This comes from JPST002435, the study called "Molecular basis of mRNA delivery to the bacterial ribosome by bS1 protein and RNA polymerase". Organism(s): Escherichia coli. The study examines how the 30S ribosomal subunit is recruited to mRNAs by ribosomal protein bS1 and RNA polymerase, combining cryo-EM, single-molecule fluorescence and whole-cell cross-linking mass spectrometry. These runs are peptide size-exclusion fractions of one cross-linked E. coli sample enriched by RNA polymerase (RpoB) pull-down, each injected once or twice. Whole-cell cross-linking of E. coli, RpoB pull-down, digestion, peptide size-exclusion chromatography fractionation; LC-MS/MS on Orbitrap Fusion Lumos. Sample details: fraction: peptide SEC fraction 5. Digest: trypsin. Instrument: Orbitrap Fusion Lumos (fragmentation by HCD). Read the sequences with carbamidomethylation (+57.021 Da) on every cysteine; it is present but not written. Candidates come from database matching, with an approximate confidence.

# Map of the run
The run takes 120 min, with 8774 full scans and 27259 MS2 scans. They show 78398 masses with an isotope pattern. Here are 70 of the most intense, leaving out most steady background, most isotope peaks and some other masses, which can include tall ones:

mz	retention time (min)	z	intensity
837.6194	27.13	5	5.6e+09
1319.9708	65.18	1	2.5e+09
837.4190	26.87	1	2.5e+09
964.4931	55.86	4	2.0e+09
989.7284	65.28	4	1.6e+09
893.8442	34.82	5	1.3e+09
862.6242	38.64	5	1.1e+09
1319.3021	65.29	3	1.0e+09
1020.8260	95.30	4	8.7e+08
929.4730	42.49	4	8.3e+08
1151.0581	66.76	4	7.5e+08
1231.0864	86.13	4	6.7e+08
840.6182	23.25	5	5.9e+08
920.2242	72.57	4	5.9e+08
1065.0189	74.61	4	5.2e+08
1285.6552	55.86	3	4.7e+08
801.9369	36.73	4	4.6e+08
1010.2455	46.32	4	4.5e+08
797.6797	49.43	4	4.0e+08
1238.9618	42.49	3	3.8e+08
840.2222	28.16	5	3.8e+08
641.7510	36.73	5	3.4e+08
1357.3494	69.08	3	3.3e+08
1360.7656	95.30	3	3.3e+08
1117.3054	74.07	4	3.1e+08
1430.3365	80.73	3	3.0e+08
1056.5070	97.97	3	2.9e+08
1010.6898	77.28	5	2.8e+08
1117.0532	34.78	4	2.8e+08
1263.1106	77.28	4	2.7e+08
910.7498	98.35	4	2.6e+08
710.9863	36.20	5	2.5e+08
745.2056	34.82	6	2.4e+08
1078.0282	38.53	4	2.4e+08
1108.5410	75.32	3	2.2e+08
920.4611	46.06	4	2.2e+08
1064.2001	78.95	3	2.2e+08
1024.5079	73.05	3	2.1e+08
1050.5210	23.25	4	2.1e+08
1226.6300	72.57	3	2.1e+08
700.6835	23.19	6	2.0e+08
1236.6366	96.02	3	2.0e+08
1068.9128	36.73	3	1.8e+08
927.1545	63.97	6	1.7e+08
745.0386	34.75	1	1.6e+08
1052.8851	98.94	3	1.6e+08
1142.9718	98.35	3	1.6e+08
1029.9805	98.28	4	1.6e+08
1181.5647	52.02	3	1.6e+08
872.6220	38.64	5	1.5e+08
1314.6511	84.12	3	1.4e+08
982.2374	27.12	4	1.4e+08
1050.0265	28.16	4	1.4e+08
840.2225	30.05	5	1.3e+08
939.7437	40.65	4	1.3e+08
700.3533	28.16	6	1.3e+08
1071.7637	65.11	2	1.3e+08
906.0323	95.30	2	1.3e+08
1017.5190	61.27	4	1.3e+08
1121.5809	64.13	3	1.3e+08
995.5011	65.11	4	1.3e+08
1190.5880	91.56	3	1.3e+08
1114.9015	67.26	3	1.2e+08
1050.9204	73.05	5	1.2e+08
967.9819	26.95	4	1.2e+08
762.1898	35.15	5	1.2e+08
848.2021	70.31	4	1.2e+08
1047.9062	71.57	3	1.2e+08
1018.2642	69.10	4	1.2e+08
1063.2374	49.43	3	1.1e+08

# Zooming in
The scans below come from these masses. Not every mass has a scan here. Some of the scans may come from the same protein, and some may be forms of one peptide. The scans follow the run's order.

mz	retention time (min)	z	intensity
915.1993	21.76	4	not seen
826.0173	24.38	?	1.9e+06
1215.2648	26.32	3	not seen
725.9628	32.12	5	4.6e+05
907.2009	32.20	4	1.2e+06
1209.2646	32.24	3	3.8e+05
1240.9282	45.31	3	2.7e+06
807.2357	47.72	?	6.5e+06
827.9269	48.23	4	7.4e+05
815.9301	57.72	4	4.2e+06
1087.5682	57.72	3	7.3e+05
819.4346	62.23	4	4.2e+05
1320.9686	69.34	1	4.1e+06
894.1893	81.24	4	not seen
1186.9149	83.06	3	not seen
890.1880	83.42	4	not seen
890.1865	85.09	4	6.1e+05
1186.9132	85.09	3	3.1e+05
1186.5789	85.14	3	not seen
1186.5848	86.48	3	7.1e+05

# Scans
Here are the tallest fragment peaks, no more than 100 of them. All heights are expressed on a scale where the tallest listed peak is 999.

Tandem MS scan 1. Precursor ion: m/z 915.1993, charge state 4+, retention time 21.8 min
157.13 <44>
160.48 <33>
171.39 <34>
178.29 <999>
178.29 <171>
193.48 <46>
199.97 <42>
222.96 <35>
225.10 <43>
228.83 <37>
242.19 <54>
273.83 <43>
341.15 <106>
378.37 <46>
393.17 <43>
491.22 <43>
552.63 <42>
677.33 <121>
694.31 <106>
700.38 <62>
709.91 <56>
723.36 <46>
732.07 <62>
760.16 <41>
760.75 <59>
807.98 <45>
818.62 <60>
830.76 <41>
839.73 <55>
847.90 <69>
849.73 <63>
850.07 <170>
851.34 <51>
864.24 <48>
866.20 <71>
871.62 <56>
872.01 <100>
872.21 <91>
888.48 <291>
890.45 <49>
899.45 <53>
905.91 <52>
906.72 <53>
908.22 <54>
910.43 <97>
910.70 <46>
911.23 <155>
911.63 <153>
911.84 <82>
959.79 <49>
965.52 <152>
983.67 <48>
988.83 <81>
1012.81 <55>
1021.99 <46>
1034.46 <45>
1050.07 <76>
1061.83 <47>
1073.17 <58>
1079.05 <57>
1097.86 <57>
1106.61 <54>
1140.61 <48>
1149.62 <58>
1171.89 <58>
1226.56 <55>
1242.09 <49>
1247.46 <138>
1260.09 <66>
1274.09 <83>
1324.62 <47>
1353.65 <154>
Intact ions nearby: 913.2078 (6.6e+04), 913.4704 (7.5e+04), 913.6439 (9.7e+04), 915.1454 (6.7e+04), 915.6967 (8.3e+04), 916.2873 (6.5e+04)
Peak identities: 694.31 y6, 709.91 b13++, 888.48 b16++, 910.70 p-H2O++++, 965.52 b18++, 988.83 b28+++, 1097.86 b31+++, 1140.61 b22-H2O++, 1149.62 b22++, 1247.46 y11, 1324.62 y25-NH3++
Top candidate: IIAVGHQHHLNVVGWNPGPALSISM[Oxidation]GDM[Oxidation]PDDGYK (low)
Protein: Putative glucose-6-phosphate 1-epimerase (yeaD, P39173), if the peptide is right

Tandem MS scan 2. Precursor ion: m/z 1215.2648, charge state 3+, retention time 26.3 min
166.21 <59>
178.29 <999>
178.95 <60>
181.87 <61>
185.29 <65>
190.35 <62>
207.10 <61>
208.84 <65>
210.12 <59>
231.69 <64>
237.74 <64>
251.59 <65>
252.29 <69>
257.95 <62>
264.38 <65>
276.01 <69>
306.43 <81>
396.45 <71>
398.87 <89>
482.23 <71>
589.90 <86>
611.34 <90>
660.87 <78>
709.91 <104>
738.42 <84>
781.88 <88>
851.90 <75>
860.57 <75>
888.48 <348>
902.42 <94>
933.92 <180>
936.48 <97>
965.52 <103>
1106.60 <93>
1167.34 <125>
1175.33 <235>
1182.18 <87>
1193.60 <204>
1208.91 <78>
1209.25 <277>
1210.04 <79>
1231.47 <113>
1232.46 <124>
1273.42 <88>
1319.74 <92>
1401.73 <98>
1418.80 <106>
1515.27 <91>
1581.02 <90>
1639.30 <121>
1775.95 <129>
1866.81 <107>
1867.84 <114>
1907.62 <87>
Peak identities: 482.23 y4, 709.91 b13++, 738.42 b14++, 888.48 b16++, 965.52 b18++, 1209.25 p-H2O+++, 1319.74 b12, 1418.80 b13, 1515.27 b29-H2O++, 1639.30 b31++, 1775.95 b16
Top candidate: IIAVGHQHHLNVVGWNPGPALSVSM[Oxidation]GDM[Oxidation]PDDGYK (low)
Protein: a variant or close relative of Putative glucose-6-phosphate 1-epimerase (yeaD, P39173), if the peptide is right

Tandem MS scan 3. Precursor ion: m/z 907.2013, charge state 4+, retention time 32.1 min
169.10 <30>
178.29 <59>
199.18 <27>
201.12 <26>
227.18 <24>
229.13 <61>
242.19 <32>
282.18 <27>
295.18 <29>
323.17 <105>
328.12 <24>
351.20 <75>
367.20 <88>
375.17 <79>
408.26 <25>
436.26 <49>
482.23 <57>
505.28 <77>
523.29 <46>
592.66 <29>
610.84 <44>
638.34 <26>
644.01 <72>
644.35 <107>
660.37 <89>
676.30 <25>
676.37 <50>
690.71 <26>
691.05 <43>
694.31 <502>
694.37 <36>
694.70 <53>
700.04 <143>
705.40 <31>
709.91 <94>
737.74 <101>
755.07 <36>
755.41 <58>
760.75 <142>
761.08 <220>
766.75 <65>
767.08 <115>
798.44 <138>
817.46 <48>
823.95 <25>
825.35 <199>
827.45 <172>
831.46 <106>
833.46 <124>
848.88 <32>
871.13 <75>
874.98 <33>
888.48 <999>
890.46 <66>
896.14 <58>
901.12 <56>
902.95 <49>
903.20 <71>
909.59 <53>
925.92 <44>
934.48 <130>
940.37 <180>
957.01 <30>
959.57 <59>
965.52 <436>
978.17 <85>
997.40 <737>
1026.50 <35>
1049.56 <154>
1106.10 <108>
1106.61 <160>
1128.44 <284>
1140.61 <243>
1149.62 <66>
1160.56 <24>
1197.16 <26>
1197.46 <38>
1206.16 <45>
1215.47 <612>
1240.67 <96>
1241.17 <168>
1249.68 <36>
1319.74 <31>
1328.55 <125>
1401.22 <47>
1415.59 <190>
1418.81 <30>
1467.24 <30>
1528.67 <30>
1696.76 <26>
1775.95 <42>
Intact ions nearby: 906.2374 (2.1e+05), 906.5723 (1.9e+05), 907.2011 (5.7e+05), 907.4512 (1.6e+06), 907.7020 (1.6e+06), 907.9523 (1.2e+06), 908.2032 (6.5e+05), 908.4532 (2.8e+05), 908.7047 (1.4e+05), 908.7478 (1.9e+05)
Peak identities: 169.10 int. PA, 199.18 a2, 201.12 int. LS, 227.18 b2, 282.18 int. PAL, 323.17 int. PGPA, 328.12 int. PDD, 367.20 y3, 436.26 int. PGPAL, 482.23 y4, 523.29 int. PGPALS, 592.66 b16+++, 610.84 b11++, 644.01 b18+++, 644.35 b18+++ isotope, 660.37 b12++, 676.30 y6-H2O, 676.37 b19+++, 694.31 y6, 700.04 b20+++, 709.91 b13++, 737.74 b21+++, 766.75 b22+++, 767.08 b22+++ isotope, 825.35 y7, 831.46 b15++, 833.46 b24+++, 848.88 y16++, 888.48 b16++, 896.14 b26+++, 902.95 p-NH3++++, 903.20 p-NH3++++ isotope, 925.92 y18++, 934.48 b27+++, 940.37 y8, 957.01 b18-NH3++, 965.52 b18++, 978.17 b28+++, 997.40 y9, 1049.56 b20++, 1106.10 b21++, 1106.61 b21++ isotope, 1128.44 y10, 1140.61 b22-H2O++, 1149.62 b22++, 1160.56 b33+++, 1197.16 b23-H2O++, 1197.46 y11-H2O, 1206.16 b23++, 1215.47 y11, 1240.67 b24-H2O++, 1241.17 b24-NH3++, 1249.68 b24++, 1319.74 b12, 1328.55 y12, 1401.22 b27++, 1415.59 y13, 1418.81 b13, 1528.67 y14, 1696.76 y16, 1775.95 b16
Top candidate: IIAVGHQHHLNVVGWNPGPALSISMGDMPDDGYK (high)
Protein: Putative glucose-6-phosphate 1-epimerase (yeaD, P39173)

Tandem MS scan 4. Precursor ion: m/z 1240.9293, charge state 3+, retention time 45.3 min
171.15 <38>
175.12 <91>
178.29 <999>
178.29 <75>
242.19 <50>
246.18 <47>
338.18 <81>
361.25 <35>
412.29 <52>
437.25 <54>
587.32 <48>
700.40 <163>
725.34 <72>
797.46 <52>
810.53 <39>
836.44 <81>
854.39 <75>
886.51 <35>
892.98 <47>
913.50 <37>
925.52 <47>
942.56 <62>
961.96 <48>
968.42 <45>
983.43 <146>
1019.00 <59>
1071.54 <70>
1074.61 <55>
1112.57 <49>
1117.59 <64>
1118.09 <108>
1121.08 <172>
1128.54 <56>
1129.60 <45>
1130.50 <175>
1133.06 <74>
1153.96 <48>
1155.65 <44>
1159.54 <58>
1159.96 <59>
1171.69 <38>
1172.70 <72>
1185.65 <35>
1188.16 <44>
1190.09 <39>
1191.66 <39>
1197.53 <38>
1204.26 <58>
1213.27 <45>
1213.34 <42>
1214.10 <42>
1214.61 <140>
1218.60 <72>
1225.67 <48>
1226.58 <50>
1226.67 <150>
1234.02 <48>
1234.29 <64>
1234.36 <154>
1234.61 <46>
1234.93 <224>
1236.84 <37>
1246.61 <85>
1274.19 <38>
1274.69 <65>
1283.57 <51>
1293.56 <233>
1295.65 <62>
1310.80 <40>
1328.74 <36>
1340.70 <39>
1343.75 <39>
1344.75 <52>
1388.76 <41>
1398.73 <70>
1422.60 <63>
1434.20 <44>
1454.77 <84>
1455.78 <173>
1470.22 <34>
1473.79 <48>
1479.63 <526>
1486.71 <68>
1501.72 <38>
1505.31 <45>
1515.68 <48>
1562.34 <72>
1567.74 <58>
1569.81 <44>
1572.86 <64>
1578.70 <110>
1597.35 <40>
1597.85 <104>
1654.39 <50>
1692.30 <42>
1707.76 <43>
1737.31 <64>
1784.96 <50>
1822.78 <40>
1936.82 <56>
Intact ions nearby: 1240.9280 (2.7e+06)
Peak identities: 171.15 a2, 175.12 y1, 338.18 y2, 437.25 y3, 587.32 b5, 725.34 y5, 797.46 b7, 836.44 b16++, 854.39 y6, 892.98 b17++, 968.42 y15++, 983.43 y7, 1071.54 b20++, 1112.57 b21-NH3++, 1121.08 b21++, 1130.50 y8, 1155.65 b11, 1214.10 b23++, 1214.61 b23++ isotope, 1234.93 p-NH3+++, 1293.56 y9, 1295.65 b24++, 1422.60 y10, 1479.63 y11, 1578.70 y12, 1784.96 b17
Top candidate: VVMEKPLGTSLATSQEINDQVGEYFEECQVYR selected as M+1 (fairly high)
Protein: Glucose-6-phosphate 1-dehydrogenase (zwf, Q8XCJ6)

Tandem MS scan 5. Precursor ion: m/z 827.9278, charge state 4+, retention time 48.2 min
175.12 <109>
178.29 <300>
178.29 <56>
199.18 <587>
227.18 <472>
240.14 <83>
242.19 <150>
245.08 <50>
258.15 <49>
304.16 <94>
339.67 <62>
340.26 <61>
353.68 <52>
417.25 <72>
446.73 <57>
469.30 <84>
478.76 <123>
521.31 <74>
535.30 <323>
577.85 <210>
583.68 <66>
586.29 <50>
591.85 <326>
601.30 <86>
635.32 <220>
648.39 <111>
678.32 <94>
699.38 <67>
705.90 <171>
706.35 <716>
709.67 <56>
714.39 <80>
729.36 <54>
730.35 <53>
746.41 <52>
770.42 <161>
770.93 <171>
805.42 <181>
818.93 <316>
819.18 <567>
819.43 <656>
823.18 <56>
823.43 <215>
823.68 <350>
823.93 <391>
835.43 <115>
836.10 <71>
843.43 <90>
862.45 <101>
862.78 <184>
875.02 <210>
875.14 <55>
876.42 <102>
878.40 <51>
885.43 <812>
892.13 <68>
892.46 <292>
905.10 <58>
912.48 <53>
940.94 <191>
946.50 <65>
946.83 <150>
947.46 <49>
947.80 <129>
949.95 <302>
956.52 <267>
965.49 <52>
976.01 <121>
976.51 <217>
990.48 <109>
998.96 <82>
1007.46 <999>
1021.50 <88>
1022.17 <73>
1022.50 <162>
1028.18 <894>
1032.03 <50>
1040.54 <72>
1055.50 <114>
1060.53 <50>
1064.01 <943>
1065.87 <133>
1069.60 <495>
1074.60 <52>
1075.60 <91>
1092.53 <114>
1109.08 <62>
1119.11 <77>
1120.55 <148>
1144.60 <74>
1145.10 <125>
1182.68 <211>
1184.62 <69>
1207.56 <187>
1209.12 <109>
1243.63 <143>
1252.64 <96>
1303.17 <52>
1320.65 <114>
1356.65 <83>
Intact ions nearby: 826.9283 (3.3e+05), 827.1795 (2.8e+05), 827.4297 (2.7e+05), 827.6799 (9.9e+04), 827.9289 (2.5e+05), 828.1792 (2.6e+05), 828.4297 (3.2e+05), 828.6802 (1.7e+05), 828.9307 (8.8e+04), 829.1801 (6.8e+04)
Peak identities: 175.12 y1, 199.18 a2, 227.18 b2, 240.14 int. EK-H2O, 245.08 int. DE, 258.15 int. EK, 304.16 y2, 340.26 b3, 353.68 y5++, 417.25 y3, 446.73 y7++, 469.30 b4, 478.76 b8++, 535.30 b9++, 586.29 int. PDM[Oxidation]LL, 591.85 b10++, 635.32 y4, 648.39 b11++, 678.32 int. PTNHLD, 699.38 int. PDM[Oxidation]LLL, 705.90 b12++, 706.35 y5, 709.67 y18+++, 729.36 y12++, 770.42 b13++, 770.93 b13++ isotope, 805.42 y6, 823.43 p-H2O++++, 823.68 p-H2O++++ isotope, 823.93 p-H2O++++ 2nd isotope, 835.43 b22+++, 876.42 y15-H2O++, 885.43 y15++, 892.13 b24+++, 892.46 y7, 940.94 y16-H2O++, 947.46 y24+++, 947.80 y24+++ isotope, 949.95 y16++, 956.52 b8, 990.48 y25+++, 998.96 y17-NH3++, 1007.46 y17++, 1021.50 y8, 1028.18 y26+++, 1055.50 y18-NH3++, 1064.01 y18++, 1065.87 y27+++, 1069.60 b9, 1092.53 y9, 1109.08 b19++, 1120.55 y19++, 1144.60 b20++, 1145.10 b20++ isotope, 1182.68 b10, 1207.56 y10, 1209.12 b21++, 1243.63 b22-H2O++, 1252.64 b22++, 1320.65 y11, 1356.65 y23++
Top candidate: LLLEKPDM[Oxidation]LLLDEPTNHLDAESVAW[Dioxidation]LER (fairly high)
Protein: Energy-dependent translational throttle protein EttA (ettA, P0A9W4)

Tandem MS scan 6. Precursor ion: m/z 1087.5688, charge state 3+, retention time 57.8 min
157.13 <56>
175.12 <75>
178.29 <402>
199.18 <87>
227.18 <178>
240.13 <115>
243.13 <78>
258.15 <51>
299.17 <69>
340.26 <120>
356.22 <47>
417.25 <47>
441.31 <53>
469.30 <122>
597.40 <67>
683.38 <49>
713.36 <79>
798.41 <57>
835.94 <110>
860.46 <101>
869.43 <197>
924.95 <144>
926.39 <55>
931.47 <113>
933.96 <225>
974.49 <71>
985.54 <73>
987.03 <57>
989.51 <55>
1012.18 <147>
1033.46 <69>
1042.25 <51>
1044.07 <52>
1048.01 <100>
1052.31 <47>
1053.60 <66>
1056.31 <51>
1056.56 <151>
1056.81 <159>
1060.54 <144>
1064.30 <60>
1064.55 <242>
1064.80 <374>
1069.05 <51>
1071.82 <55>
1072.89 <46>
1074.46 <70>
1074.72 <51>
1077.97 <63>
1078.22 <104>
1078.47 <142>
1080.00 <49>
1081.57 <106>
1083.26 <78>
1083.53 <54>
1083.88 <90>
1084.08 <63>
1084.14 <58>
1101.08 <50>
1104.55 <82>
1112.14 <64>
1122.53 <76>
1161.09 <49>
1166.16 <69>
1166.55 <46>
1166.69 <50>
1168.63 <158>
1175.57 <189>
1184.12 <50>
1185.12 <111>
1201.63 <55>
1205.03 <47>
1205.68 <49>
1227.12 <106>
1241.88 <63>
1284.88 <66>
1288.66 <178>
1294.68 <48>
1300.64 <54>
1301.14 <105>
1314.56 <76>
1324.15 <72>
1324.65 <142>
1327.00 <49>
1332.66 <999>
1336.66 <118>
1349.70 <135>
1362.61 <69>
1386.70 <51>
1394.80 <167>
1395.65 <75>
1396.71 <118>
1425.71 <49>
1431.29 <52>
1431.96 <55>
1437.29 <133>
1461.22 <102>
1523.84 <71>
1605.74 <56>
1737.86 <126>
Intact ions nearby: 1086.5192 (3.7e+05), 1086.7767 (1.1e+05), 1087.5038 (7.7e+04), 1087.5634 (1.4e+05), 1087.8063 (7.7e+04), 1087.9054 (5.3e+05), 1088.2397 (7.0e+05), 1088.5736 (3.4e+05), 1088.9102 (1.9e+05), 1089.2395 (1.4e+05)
Against scan 5, the neutral mass is about 48.00 Da lighter. Recurring here: scan 5's b2, b3, b4, y1 and y3. Shifted by that mass, divided by the ion's charge: scan 5's y23++ to 1332.66, y25+++ to 974.49, y26+++ to 1012.18.
Peak identities: 175.12 y1, 199.18 a2, 227.18 b2, 240.13 int. EK-H2O, 243.13 int. LE, 258.15 int. EK, 340.26 b3, 356.22 int. LLE, 417.25 y3, 441.31 a4, 469.30 b4, 597.40 b5, 683.38 int. PDMLLL, 713.36 y12++, 860.46 y7, 869.43 y15++, 924.95 y16-H2O++, 933.96 y16++, 974.49 y25+++, 987.03 b17++, 989.51 y8, 1012.18 y26+++, 1048.01 y18++, 1053.60 b9, 1060.54 y9, 1081.57 p-H2O+++, 1101.08 b19++, 1104.55 y19++, 1161.09 y20++, 1166.69 b10, 1175.57 y10, 1288.66 y11, 1324.15 y23-NH3++, 1324.65 y23-NH3++ isotope, 1332.66 y23++, 1394.80 b12, 1396.71 y24++, 1425.71 y12, 1461.22 y25++, 1523.84 b13, 1737.86 y15
Top candidate: LLLEKPDMLLLDEPTNHLDAESVAWLER (high)
Protein: Energy-dependent translational throttle protein EttA (ettA, P0A9W4)

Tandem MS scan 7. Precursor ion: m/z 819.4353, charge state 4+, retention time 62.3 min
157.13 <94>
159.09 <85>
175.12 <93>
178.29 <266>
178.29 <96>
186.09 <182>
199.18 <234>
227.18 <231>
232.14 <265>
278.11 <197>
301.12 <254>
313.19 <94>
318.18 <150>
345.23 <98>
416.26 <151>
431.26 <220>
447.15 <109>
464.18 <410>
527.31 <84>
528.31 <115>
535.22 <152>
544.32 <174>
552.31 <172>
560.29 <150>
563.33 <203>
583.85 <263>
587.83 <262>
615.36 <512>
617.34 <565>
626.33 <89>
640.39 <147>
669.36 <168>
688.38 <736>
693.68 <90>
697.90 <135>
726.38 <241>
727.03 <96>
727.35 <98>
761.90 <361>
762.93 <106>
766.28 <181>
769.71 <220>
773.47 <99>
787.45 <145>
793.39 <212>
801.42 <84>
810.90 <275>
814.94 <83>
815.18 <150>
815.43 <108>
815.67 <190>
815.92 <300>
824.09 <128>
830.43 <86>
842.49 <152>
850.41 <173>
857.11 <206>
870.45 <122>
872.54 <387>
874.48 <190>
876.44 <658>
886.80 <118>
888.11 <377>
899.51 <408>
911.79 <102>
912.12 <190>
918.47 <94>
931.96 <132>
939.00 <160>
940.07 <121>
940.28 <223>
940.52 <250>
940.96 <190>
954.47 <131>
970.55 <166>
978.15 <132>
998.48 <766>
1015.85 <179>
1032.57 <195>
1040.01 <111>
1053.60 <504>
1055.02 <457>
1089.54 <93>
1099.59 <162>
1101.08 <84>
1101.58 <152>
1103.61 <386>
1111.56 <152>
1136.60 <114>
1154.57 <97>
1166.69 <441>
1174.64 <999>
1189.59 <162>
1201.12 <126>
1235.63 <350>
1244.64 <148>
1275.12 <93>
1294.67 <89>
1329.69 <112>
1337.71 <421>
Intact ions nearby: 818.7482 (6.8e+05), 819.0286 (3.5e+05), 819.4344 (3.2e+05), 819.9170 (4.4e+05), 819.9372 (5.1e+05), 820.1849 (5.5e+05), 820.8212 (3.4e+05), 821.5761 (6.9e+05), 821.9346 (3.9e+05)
Relative to scan 6, the neutral mass is about 14.03 Da heavier. The peaks in common include scan 6's b2, b9, b10, b19++ and y1. Moved by the same mass, divided by the ion's charge: scan 6's y7 to 874.48, y10 to 1189.59, y15++ to 876.44, y16++ to 940.96, y18++ to 1055.02.
Peak identities: 159.09 imm. W, 175.12 y1, 199.18 a2, 227.18 b2, 318.18 y2, 431.26 y3, 527.31 b9++, 583.85 b10++, 617.34 y4, 640.39 b11++, 688.38 y5, 697.90 b12++, 787.45 y6, 814.94 p-H2O++++, 815.18 p-NH3++++, 815.43 p-NH3++++ isotope, 874.48 y7, 876.44 y15++, 886.80 b24+++, 931.96 y16-H2O++, 940.52 b8, 940.96 y16++, 998.48 y17++, 1053.60 b9, 1055.02 y18++, 1101.08 b19++, 1101.58 b19++ isotope, 1111.56 y19++, 1136.60 b20++, 1166.69 b10, 1189.59 y10, 1201.12 b21++, 1235.63 b22-H2O++, 1244.64 b22++, 1329.69 b24++
Top candidate: LLLEKPDMLLLDEPTNHLDAESVAWLE[Methyl]R (fairly high)
Protein: Energy-dependent translational throttle protein EttA (ettA, P0A9W4)

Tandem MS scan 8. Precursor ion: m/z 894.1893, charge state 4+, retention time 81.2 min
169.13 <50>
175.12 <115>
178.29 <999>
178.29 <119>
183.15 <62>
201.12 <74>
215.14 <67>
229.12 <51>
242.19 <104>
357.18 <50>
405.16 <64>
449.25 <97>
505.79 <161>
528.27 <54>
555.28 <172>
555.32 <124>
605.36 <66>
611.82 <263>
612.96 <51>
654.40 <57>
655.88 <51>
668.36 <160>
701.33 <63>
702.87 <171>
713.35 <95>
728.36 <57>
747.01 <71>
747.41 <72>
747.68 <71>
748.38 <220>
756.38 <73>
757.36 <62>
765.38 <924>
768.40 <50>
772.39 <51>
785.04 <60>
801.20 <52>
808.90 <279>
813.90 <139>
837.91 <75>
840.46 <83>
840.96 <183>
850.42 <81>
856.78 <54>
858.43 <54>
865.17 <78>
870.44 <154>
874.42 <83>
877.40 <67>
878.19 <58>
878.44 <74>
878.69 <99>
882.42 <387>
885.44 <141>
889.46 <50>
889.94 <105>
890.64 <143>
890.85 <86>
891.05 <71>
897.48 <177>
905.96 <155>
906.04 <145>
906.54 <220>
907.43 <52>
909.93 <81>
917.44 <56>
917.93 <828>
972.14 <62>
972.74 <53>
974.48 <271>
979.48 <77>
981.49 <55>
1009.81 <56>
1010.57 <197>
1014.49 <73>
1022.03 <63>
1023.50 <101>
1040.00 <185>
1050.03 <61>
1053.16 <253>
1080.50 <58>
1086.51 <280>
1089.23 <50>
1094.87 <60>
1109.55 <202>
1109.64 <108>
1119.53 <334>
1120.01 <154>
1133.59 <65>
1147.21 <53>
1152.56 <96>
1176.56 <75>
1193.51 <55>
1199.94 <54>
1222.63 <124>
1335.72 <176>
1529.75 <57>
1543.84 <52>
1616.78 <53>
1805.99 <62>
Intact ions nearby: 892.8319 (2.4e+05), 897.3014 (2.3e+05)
Peak identities: 201.12 int. LS, 229.12 int. DL, 405.16 int. LCM, 555.28 b9++, 611.82 b10++, 668.36 b11++, 747.01 y20+++, 747.41 y6, 748.38 b12++, 756.38 y14-H2O++, 765.38 y14++, 808.90 y15++, 813.90 b13++, 850.42 y16-CH4SO++, 870.44 b14++, 878.19 p-CH4SO++++, 878.44 p-CH4SO++++ isotope, 878.69 p-CH4SO++++ 2nd isotope, 882.42 y16++, 889.94 p-NH3++++, 905.96 b15++, 917.93 y17++, 974.48 y18++, 979.48 b16++, 981.49 b8, 1040.00 y19++, 1109.55 b9, 1120.01 y20++, 1133.59 y10, 1176.56 y21++, 1222.63 b10, 1335.72 b11, 1529.75 y14, 1616.78 y15
Top candidate: DM[Oxidation]IQNHLLQILCMIAM[Oxidation]SPPSDLSADSIRDEK (fairly high)
Protein: Glucose-6-phosphate 1-dehydrogenase (zwf, Q8XCJ6)

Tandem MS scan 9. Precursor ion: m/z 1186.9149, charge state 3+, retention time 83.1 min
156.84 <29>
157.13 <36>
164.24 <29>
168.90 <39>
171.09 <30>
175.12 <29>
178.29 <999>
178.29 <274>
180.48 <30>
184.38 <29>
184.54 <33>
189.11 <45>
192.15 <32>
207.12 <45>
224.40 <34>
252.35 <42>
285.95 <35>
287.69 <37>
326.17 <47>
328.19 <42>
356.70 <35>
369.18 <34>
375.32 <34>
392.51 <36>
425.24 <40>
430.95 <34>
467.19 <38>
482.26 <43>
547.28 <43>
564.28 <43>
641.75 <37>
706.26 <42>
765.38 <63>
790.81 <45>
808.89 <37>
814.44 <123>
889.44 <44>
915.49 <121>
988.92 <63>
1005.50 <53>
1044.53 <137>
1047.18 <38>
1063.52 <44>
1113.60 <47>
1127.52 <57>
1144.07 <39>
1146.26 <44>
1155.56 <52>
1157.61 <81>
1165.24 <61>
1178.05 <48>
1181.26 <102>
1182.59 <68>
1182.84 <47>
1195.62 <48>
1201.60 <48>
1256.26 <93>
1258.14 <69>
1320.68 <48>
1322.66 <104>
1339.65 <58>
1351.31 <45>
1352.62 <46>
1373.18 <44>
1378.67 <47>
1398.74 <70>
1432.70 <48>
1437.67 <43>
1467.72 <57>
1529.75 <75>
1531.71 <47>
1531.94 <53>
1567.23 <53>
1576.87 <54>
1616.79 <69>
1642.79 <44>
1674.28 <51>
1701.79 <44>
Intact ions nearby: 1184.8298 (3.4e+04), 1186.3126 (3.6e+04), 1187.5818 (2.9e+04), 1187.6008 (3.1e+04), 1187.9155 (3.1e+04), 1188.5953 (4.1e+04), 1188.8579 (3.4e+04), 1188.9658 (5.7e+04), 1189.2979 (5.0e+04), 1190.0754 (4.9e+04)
Peak identities: 547.28 y4, 765.38 y14++, 808.89 y15++, 1063.52 b18++, 1155.56 b20++, 1165.24 p-CH4SO+++, 1339.65 b24-H2O++, 1432.70 y13, 1529.75 y14, 1616.79 y15
Top candidate: DMIQNHLLQILCM[Oxidation]IAMSPPSDLSADSIRDEK selected as M+1 (very low); alternatively DM[Oxidation]IQNHLLQILCMIAMSPPSDLSADSIRDEK selected as M+1 (very low); alternatively DMIQNHLLQILCMIAM[Oxidation]SPPSDLSADSIRDEK selected as M+1 (very low)
Positional isomers that this scan does not fully resolve.
Protein: Glucose-6-phosphate 1-dehydrogenase (zwf, Q8XCJ6), if the peptide is right

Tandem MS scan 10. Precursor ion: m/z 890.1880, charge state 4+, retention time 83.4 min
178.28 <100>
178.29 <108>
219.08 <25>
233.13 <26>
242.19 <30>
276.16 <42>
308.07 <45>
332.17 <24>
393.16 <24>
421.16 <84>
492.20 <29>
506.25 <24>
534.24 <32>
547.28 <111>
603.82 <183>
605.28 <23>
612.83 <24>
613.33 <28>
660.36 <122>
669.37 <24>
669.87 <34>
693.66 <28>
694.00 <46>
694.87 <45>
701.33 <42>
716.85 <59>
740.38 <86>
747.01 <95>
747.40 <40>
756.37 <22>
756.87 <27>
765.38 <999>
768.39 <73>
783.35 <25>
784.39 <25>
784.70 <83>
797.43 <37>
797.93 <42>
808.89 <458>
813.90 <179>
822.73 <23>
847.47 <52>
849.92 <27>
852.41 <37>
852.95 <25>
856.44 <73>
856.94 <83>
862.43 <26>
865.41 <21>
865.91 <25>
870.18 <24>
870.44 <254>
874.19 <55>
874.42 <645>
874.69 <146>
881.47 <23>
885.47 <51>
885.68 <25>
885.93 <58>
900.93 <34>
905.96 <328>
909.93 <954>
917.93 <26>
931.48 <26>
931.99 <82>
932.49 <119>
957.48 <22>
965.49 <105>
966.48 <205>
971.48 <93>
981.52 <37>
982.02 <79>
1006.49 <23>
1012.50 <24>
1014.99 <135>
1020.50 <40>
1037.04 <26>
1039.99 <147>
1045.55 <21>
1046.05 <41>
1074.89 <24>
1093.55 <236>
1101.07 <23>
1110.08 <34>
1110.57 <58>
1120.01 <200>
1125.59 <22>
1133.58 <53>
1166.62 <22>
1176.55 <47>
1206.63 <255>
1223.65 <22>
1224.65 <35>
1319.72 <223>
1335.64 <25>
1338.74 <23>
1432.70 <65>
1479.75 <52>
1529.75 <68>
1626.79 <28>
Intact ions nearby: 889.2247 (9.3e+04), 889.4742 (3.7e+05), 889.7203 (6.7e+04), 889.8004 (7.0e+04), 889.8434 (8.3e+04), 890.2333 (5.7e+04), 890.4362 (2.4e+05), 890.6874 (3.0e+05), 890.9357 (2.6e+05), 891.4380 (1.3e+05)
Against scan 8, this peptide measures about 16.01 Da lighter. The peaks in common include scan 8's y10, y14, y14++, y15++, y19++, y20++, y20+++ and y21++. Moved by the same mass, divided by the ion's charge: scan 8's b8 to 965.49, b9 to 1093.55, b10 to 1206.63, b10++ to 603.82, b11 to 1319.72.
Peak identities: 219.08 a2, 276.16 y2, 308.07 int. CM[Oxidation], 332.17 a3, 421.16 int. LCM[Oxidation], 492.20 int. CM[Oxidation]IA, 534.24 int. ILCM[Oxidation], 603.82 b10++, 660.36 y5, 693.66 y19+++, 694.00 y19+++ isotope, 716.85 y13++, 740.38 b12++, 747.01 y20+++, 747.40 y6, 756.37 y14-H2O++, 756.87 y14-H2O++ isotope, 765.38 y14++, 784.70 y21+++, 808.89 y15++, 813.90 b13++, 852.41 b7, 862.43 y7, 865.41 y16-H2O++, 865.91 y16-H2O++ isotope, 870.44 b14++, 874.19 p-CH4SO++++, 874.42 y16++, 885.68 p-H2O++++, 885.93 p-NH3++++, 900.93 y17-H2O++, 905.96 b15++, 909.93 y17++, 957.48 y18-H2O++, 965.49 b8, 966.48 y18++, 971.48 b16++, 1014.99 b17++, 1020.50 y9, 1039.99 y19++, 1093.55 b9, 1120.01 y20++, 1133.58 y10, 1176.55 y21++, 1206.63 b10, 1319.72 b11, 1335.64 y12, 1432.70 y13, 1479.75 b12, 1529.75 y14, 1626.79 b13
Top candidate: DMIQNHLLQILCM[Oxidation]IAMSPPSDLSADSIRDEK (high)
Protein: Glucose-6-phosphate 1-dehydrogenase (zwf, Q8XCJ6)

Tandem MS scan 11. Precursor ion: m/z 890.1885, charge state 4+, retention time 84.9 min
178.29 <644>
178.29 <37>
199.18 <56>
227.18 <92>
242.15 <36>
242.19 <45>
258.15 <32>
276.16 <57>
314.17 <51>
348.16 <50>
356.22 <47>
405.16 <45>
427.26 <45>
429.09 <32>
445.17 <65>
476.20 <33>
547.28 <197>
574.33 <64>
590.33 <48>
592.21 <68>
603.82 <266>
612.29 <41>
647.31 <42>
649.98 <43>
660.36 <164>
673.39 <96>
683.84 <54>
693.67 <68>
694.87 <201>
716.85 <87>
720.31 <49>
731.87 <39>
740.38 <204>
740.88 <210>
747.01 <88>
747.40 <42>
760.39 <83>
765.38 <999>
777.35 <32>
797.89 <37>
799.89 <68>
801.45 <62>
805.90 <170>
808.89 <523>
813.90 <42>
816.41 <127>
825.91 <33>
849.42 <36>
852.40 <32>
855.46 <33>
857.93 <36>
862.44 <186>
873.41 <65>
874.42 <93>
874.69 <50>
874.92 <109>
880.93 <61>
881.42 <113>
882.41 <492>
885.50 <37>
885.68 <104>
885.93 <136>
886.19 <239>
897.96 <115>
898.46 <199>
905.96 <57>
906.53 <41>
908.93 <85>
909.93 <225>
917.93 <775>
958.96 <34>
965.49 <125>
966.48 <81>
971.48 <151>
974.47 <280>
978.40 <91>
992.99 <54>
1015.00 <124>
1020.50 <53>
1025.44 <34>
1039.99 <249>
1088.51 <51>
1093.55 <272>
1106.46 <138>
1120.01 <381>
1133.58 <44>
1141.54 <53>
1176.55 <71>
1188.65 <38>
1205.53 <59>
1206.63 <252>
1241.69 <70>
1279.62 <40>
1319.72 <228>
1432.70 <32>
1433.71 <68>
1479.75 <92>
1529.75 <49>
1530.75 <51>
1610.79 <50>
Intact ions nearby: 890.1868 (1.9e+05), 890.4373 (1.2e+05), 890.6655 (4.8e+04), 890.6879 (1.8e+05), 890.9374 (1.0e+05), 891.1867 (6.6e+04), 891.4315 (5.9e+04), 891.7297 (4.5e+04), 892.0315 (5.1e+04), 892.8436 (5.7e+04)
Same precursor as scan 10. A modification may sit on another residue here, which would move the fragments between the two sites. Recurring here: scan 10's y14, y14++, y15++, y19++, y19+++, y20++, y20+++ and y21++.
Peak identities: 199.18 int. LL-CO, 227.18 int. LL, 242.15 int. IQ, 258.15 y2-H2O, 276.16 y2, 405.16 int. LCM, 476.20 int. CMIA, 603.82 b10++, 612.29 y17+++, 649.98 y18+++, 660.36 y5, 693.67 y19+++, 716.85 y13++, 731.87 b12-NH3++, 740.38 b12++, 740.88 b12++ isotope, 747.01 y20+++, 747.40 y6, 765.38 y14++, 799.89 y15-H2O++, 805.90 b13++, 808.89 y15++, 852.40 b7, 873.41 y16-H2O++, 882.41 y16++, 885.68 p-H2O++++, 885.93 p-NH3++++, 886.19 p-NH3++++ isotope, 897.96 b15++, 898.46 b15++ isotope, 908.93 y17-H2O++, 917.93 y17++, 965.49 b8, 971.48 b16++, 974.47 y18++, 1015.00 b17++, 1020.50 y9, 1039.99 y19++, 1093.55 b9, 1120.01 y20++, 1133.58 y10, 1176.55 y21++, 1206.63 b10, 1319.72 b11, 1432.70 y13, 1479.75 b12, 1529.75 y14, 1530.75 y14 isotope, 1610.79 b13
Top candidate: DMIQNHLLQILCMIAM[Oxidation]SPPSDLSADSIRDEK (high)
Protein: Glucose-6-phosphate 1-dehydrogenase (zwf, Q8XCJ6)

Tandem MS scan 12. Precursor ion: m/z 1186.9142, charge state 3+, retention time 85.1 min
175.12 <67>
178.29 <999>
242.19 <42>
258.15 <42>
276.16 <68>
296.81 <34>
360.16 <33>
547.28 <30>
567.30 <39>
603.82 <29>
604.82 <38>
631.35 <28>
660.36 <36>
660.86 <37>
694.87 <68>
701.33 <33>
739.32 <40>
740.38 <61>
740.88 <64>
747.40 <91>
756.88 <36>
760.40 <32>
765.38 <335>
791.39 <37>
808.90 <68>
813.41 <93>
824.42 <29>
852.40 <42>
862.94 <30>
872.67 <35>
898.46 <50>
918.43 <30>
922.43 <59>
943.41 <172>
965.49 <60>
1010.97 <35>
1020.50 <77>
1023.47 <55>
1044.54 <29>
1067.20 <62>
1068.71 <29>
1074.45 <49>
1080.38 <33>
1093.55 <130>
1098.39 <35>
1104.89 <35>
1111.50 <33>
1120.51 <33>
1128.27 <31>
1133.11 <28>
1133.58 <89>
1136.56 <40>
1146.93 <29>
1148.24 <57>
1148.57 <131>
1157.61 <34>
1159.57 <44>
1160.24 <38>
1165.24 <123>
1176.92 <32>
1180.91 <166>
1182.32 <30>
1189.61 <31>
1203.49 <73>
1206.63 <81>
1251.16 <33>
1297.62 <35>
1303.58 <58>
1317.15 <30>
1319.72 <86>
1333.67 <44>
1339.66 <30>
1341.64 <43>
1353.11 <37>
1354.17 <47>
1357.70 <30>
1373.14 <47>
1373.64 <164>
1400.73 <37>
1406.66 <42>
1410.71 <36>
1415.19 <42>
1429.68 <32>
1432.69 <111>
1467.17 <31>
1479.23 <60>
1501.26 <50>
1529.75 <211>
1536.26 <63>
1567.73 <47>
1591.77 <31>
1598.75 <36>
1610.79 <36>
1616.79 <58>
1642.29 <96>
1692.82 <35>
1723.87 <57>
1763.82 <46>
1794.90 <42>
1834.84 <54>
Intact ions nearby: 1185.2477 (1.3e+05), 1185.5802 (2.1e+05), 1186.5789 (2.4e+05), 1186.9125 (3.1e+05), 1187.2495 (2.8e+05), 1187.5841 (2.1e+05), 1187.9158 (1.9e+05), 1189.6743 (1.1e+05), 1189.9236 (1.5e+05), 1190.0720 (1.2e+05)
Peak identities: 258.15 y2-H2O, 276.16 y2, 360.16 b3, 547.28 y4, 567.30 y10++, 603.82 b10++, 660.36 y5, 739.32 b6, 740.38 b12++, 740.88 b12++ isotope, 747.40 y6, 765.38 y14++, 808.90 y15++, 824.42 a7, 852.40 b7, 965.49 b8, 1020.50 y9, 1093.55 b9, 1111.50 y20-NH3++, 1133.58 y10, 1148.24 y30+++, 1148.57 y30+++ isotope, 1165.24 p-CH4SO+++, 1180.91 p-NH3+++, 1189.61 b10-NH3, 1206.63 b10, 1319.72 b11, 1432.69 y13, 1529.75 y14, 1598.75 y15-H2O, 1610.79 b13, 1616.79 y15, 1723.87 b14, 1763.82 y16, 1794.90 b15, 1834.84 y17
Top candidate: DMIQNHLLQILCMIAM[Oxidation]SPPSDLSADSIRDEK selected as M+1 (high)
Protein: Glucose-6-phosphate 1-dehydrogenase (zwf, Q8XCJ6)

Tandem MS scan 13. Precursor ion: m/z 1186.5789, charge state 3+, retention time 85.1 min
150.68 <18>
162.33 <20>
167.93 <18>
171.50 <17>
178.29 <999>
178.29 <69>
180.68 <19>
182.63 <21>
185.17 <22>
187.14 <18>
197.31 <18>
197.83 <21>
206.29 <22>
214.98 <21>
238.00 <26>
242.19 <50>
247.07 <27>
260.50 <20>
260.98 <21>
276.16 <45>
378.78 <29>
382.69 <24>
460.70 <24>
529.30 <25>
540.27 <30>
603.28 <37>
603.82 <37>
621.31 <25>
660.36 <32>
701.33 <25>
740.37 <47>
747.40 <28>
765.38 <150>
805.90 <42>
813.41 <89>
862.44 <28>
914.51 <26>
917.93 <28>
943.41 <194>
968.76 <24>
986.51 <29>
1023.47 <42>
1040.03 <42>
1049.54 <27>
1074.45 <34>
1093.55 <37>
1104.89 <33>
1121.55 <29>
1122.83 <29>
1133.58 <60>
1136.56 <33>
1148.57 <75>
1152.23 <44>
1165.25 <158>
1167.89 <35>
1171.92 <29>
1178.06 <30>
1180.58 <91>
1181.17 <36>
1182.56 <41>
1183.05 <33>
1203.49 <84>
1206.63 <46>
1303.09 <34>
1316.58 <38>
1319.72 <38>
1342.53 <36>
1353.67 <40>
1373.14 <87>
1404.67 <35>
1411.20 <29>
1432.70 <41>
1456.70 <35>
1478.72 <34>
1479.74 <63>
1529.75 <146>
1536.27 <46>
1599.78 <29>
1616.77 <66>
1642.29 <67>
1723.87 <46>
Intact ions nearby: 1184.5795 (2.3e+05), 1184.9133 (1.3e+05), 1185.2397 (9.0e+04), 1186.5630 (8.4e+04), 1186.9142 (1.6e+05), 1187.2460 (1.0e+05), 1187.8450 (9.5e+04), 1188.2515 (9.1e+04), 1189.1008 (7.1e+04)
The same neutral mass as scan 10, at another charge, but 2 min later. A modification may sit on another residue here, which would move the fragments between the two sites. The peaks in common include that scan's y2, y5, y6, y7, y10, y13, y14 and y14++.
Peak identities: 247.07 b2, 276.16 y2, 603.82 b10++, 660.36 y5, 740.37 b12++, 747.40 y6, 765.38 y14++, 805.90 b13++, 862.44 y7, 917.93 y17++, 1093.55 b9, 1133.58 y10, 1165.25 p-CH4SO+++, 1180.58 p-H2O+++, 1206.63 b10, 1319.72 b11, 1353.67 y24++, 1432.70 y13, 1478.72 y26++, 1479.74 b12, 1529.75 y14, 1599.78 y28++, 1616.77 y15, 1723.87 b14
Top candidate: DMIQNHLLQILCMIAM[Oxidation]SPPSDLSADSIRDEK (high)
Protein: Glucose-6-phosphate 1-dehydrogenase (zwf, Q8XCJ6)

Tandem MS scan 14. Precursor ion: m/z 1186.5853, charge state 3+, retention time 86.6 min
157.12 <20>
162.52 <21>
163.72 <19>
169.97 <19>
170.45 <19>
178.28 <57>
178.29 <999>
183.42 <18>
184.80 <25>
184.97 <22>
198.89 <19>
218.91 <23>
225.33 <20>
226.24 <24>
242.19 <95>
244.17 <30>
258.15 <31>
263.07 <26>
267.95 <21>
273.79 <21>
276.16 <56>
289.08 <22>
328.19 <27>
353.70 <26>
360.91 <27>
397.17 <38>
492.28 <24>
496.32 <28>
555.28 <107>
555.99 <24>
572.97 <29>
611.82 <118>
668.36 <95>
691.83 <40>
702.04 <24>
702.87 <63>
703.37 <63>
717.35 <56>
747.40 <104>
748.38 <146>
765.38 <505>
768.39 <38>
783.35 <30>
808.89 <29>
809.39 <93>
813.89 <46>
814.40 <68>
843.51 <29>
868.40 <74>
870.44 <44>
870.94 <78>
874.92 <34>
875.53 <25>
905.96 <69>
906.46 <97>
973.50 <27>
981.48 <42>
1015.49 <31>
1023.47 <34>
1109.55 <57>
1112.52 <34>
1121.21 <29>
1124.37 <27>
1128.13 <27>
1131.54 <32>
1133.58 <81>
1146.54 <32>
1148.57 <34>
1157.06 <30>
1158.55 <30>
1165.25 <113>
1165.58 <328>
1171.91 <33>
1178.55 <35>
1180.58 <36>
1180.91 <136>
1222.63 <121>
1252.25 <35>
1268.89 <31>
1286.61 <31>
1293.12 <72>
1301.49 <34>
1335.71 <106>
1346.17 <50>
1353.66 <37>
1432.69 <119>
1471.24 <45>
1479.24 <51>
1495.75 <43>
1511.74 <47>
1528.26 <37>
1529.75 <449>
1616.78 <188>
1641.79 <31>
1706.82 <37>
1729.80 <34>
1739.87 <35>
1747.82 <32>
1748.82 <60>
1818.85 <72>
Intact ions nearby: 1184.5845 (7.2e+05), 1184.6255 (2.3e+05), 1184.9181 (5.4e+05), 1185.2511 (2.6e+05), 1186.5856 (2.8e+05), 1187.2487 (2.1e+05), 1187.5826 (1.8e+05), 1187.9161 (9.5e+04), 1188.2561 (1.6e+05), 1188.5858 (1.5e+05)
Same neutral mass as scan 11, in a different charge state, but 2 min later. A modification may sit on another residue here, which would move the fragments between the two sites. Recurring here: that scan's y2, y6, y10, y13, y14, y14++ and y15++.
Peak identities: 258.15 y2-H2O, 263.07 b2, 276.16 y2, 397.17 int. PPSD, 555.28 b9++, 611.82 b10++, 668.36 b11++, 747.40 y6, 748.38 b12++, 765.38 y14++, 808.89 y15++, 813.89 b13++, 814.40 b13++ isotope, 868.40 b7, 870.44 b14++, 870.94 b14++ isotope, 905.96 b15++, 906.46 b15++ isotope, 981.48 b8, 1109.55 b9, 1133.58 y10, 1165.25 p-CH4SO+++, 1165.58 p-CH4SO+++ isotope, 1180.91 p-NH3+++, 1222.63 b10, 1335.71 b11, 1432.69 y13, 1495.75 b12, 1511.74 y14-H2O, 1529.75 y14, 1616.78 y15, 1641.79 b29++, 1729.80 y16-H2O, 1739.87 b14, 1747.82 y16, 1748.82 y16 isotope, 1818.85 y17
Top candidate: DM[Oxidation]IQNHLLQILCMIAMSPPSDLSADSIRDEK (high)
Protein: Glucose-6-phosphate 1-dehydrogenase (zwf, Q8XCJ6)

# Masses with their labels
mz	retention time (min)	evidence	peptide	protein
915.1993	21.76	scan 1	IIAVGHQHHLNVVGWNPGPALSISM[Oxidation]GDM[Oxidation]PDDGYK (uncertain)	yeaD, if the peptide is right
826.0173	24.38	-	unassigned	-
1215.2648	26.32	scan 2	IIAVGHQHHLNVVGWNPGPALSVSM[Oxidation]GDM[Oxidation]PDDGYK (uncertain)	a variant or close relative of yeaD, if the peptide is right
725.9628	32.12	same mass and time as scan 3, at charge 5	IIAVGHQHHLNVVGWNPGPALSISMGDMPDDGYK	yeaD
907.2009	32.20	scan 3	IIAVGHQHHLNVVGWNPGPALSISMGDMPDDGYK	yeaD
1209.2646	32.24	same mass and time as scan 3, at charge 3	IIAVGHQHHLNVVGWNPGPALSISMGDMPDDGYK	yeaD
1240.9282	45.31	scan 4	VVMEKPLGTSLATSQEINDQVGEYFEECQVYR selected as M+1	zwf
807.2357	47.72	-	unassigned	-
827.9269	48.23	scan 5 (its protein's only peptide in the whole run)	LLLEKPDM[Oxidation]LLLDEPTNHLDAESVAW[Dioxidation]LER	ettA (rests on one peptide)
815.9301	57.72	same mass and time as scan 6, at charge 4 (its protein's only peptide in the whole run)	LLLEKPDMLLLDEPTNHLDAESVAWLER	ettA (rests on one peptide)
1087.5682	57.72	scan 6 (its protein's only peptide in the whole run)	LLLEKPDMLLLDEPTNHLDAESVAWLER	ettA (rests on one peptide)
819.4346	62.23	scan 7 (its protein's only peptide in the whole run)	LLLEKPDMLLLDEPTNHLDAESVAWLE[Methyl]R	ettA (rests on one peptide)
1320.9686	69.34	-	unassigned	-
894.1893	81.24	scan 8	DM[Oxidation]IQNHLLQILCMIAM[Oxidation]SPPSDLSADSIRDEK	zwf
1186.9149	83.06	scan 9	DMIQNHLLQILCM[Oxidation]IAMSPPSDLSADSIRDEK selected as M+1 (only a guess)	zwf, if the peptide is right
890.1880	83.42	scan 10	DMIQNHLLQILCM[Oxidation]IAMSPPSDLSADSIRDEK	zwf
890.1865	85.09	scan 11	DMIQNHLLQILCMIAM[Oxidation]SPPSDLSADSIRDEK	zwf
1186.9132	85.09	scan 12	DMIQNHLLQILCMIAM[Oxidation]SPPSDLSADSIRDEK selected as M+1	zwf
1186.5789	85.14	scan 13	DMIQNHLLQILCMIAM[Oxidation]SPPSDLSADSIRDEK	zwf
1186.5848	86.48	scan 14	DM[Oxidation]IQNHLLQILCMIAMSPPSDLSADSIRDEK	zwf

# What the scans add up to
- Scans 4, 8, 10, 11, 12, 13 and 14: 2 peptides of Glucose-6-phosphate 1-dehydrogenase (zwf, Q8XCJ6). These scans cover residues 143-174 and 234-264 of its 491 residues. Scan 9 may belong here too.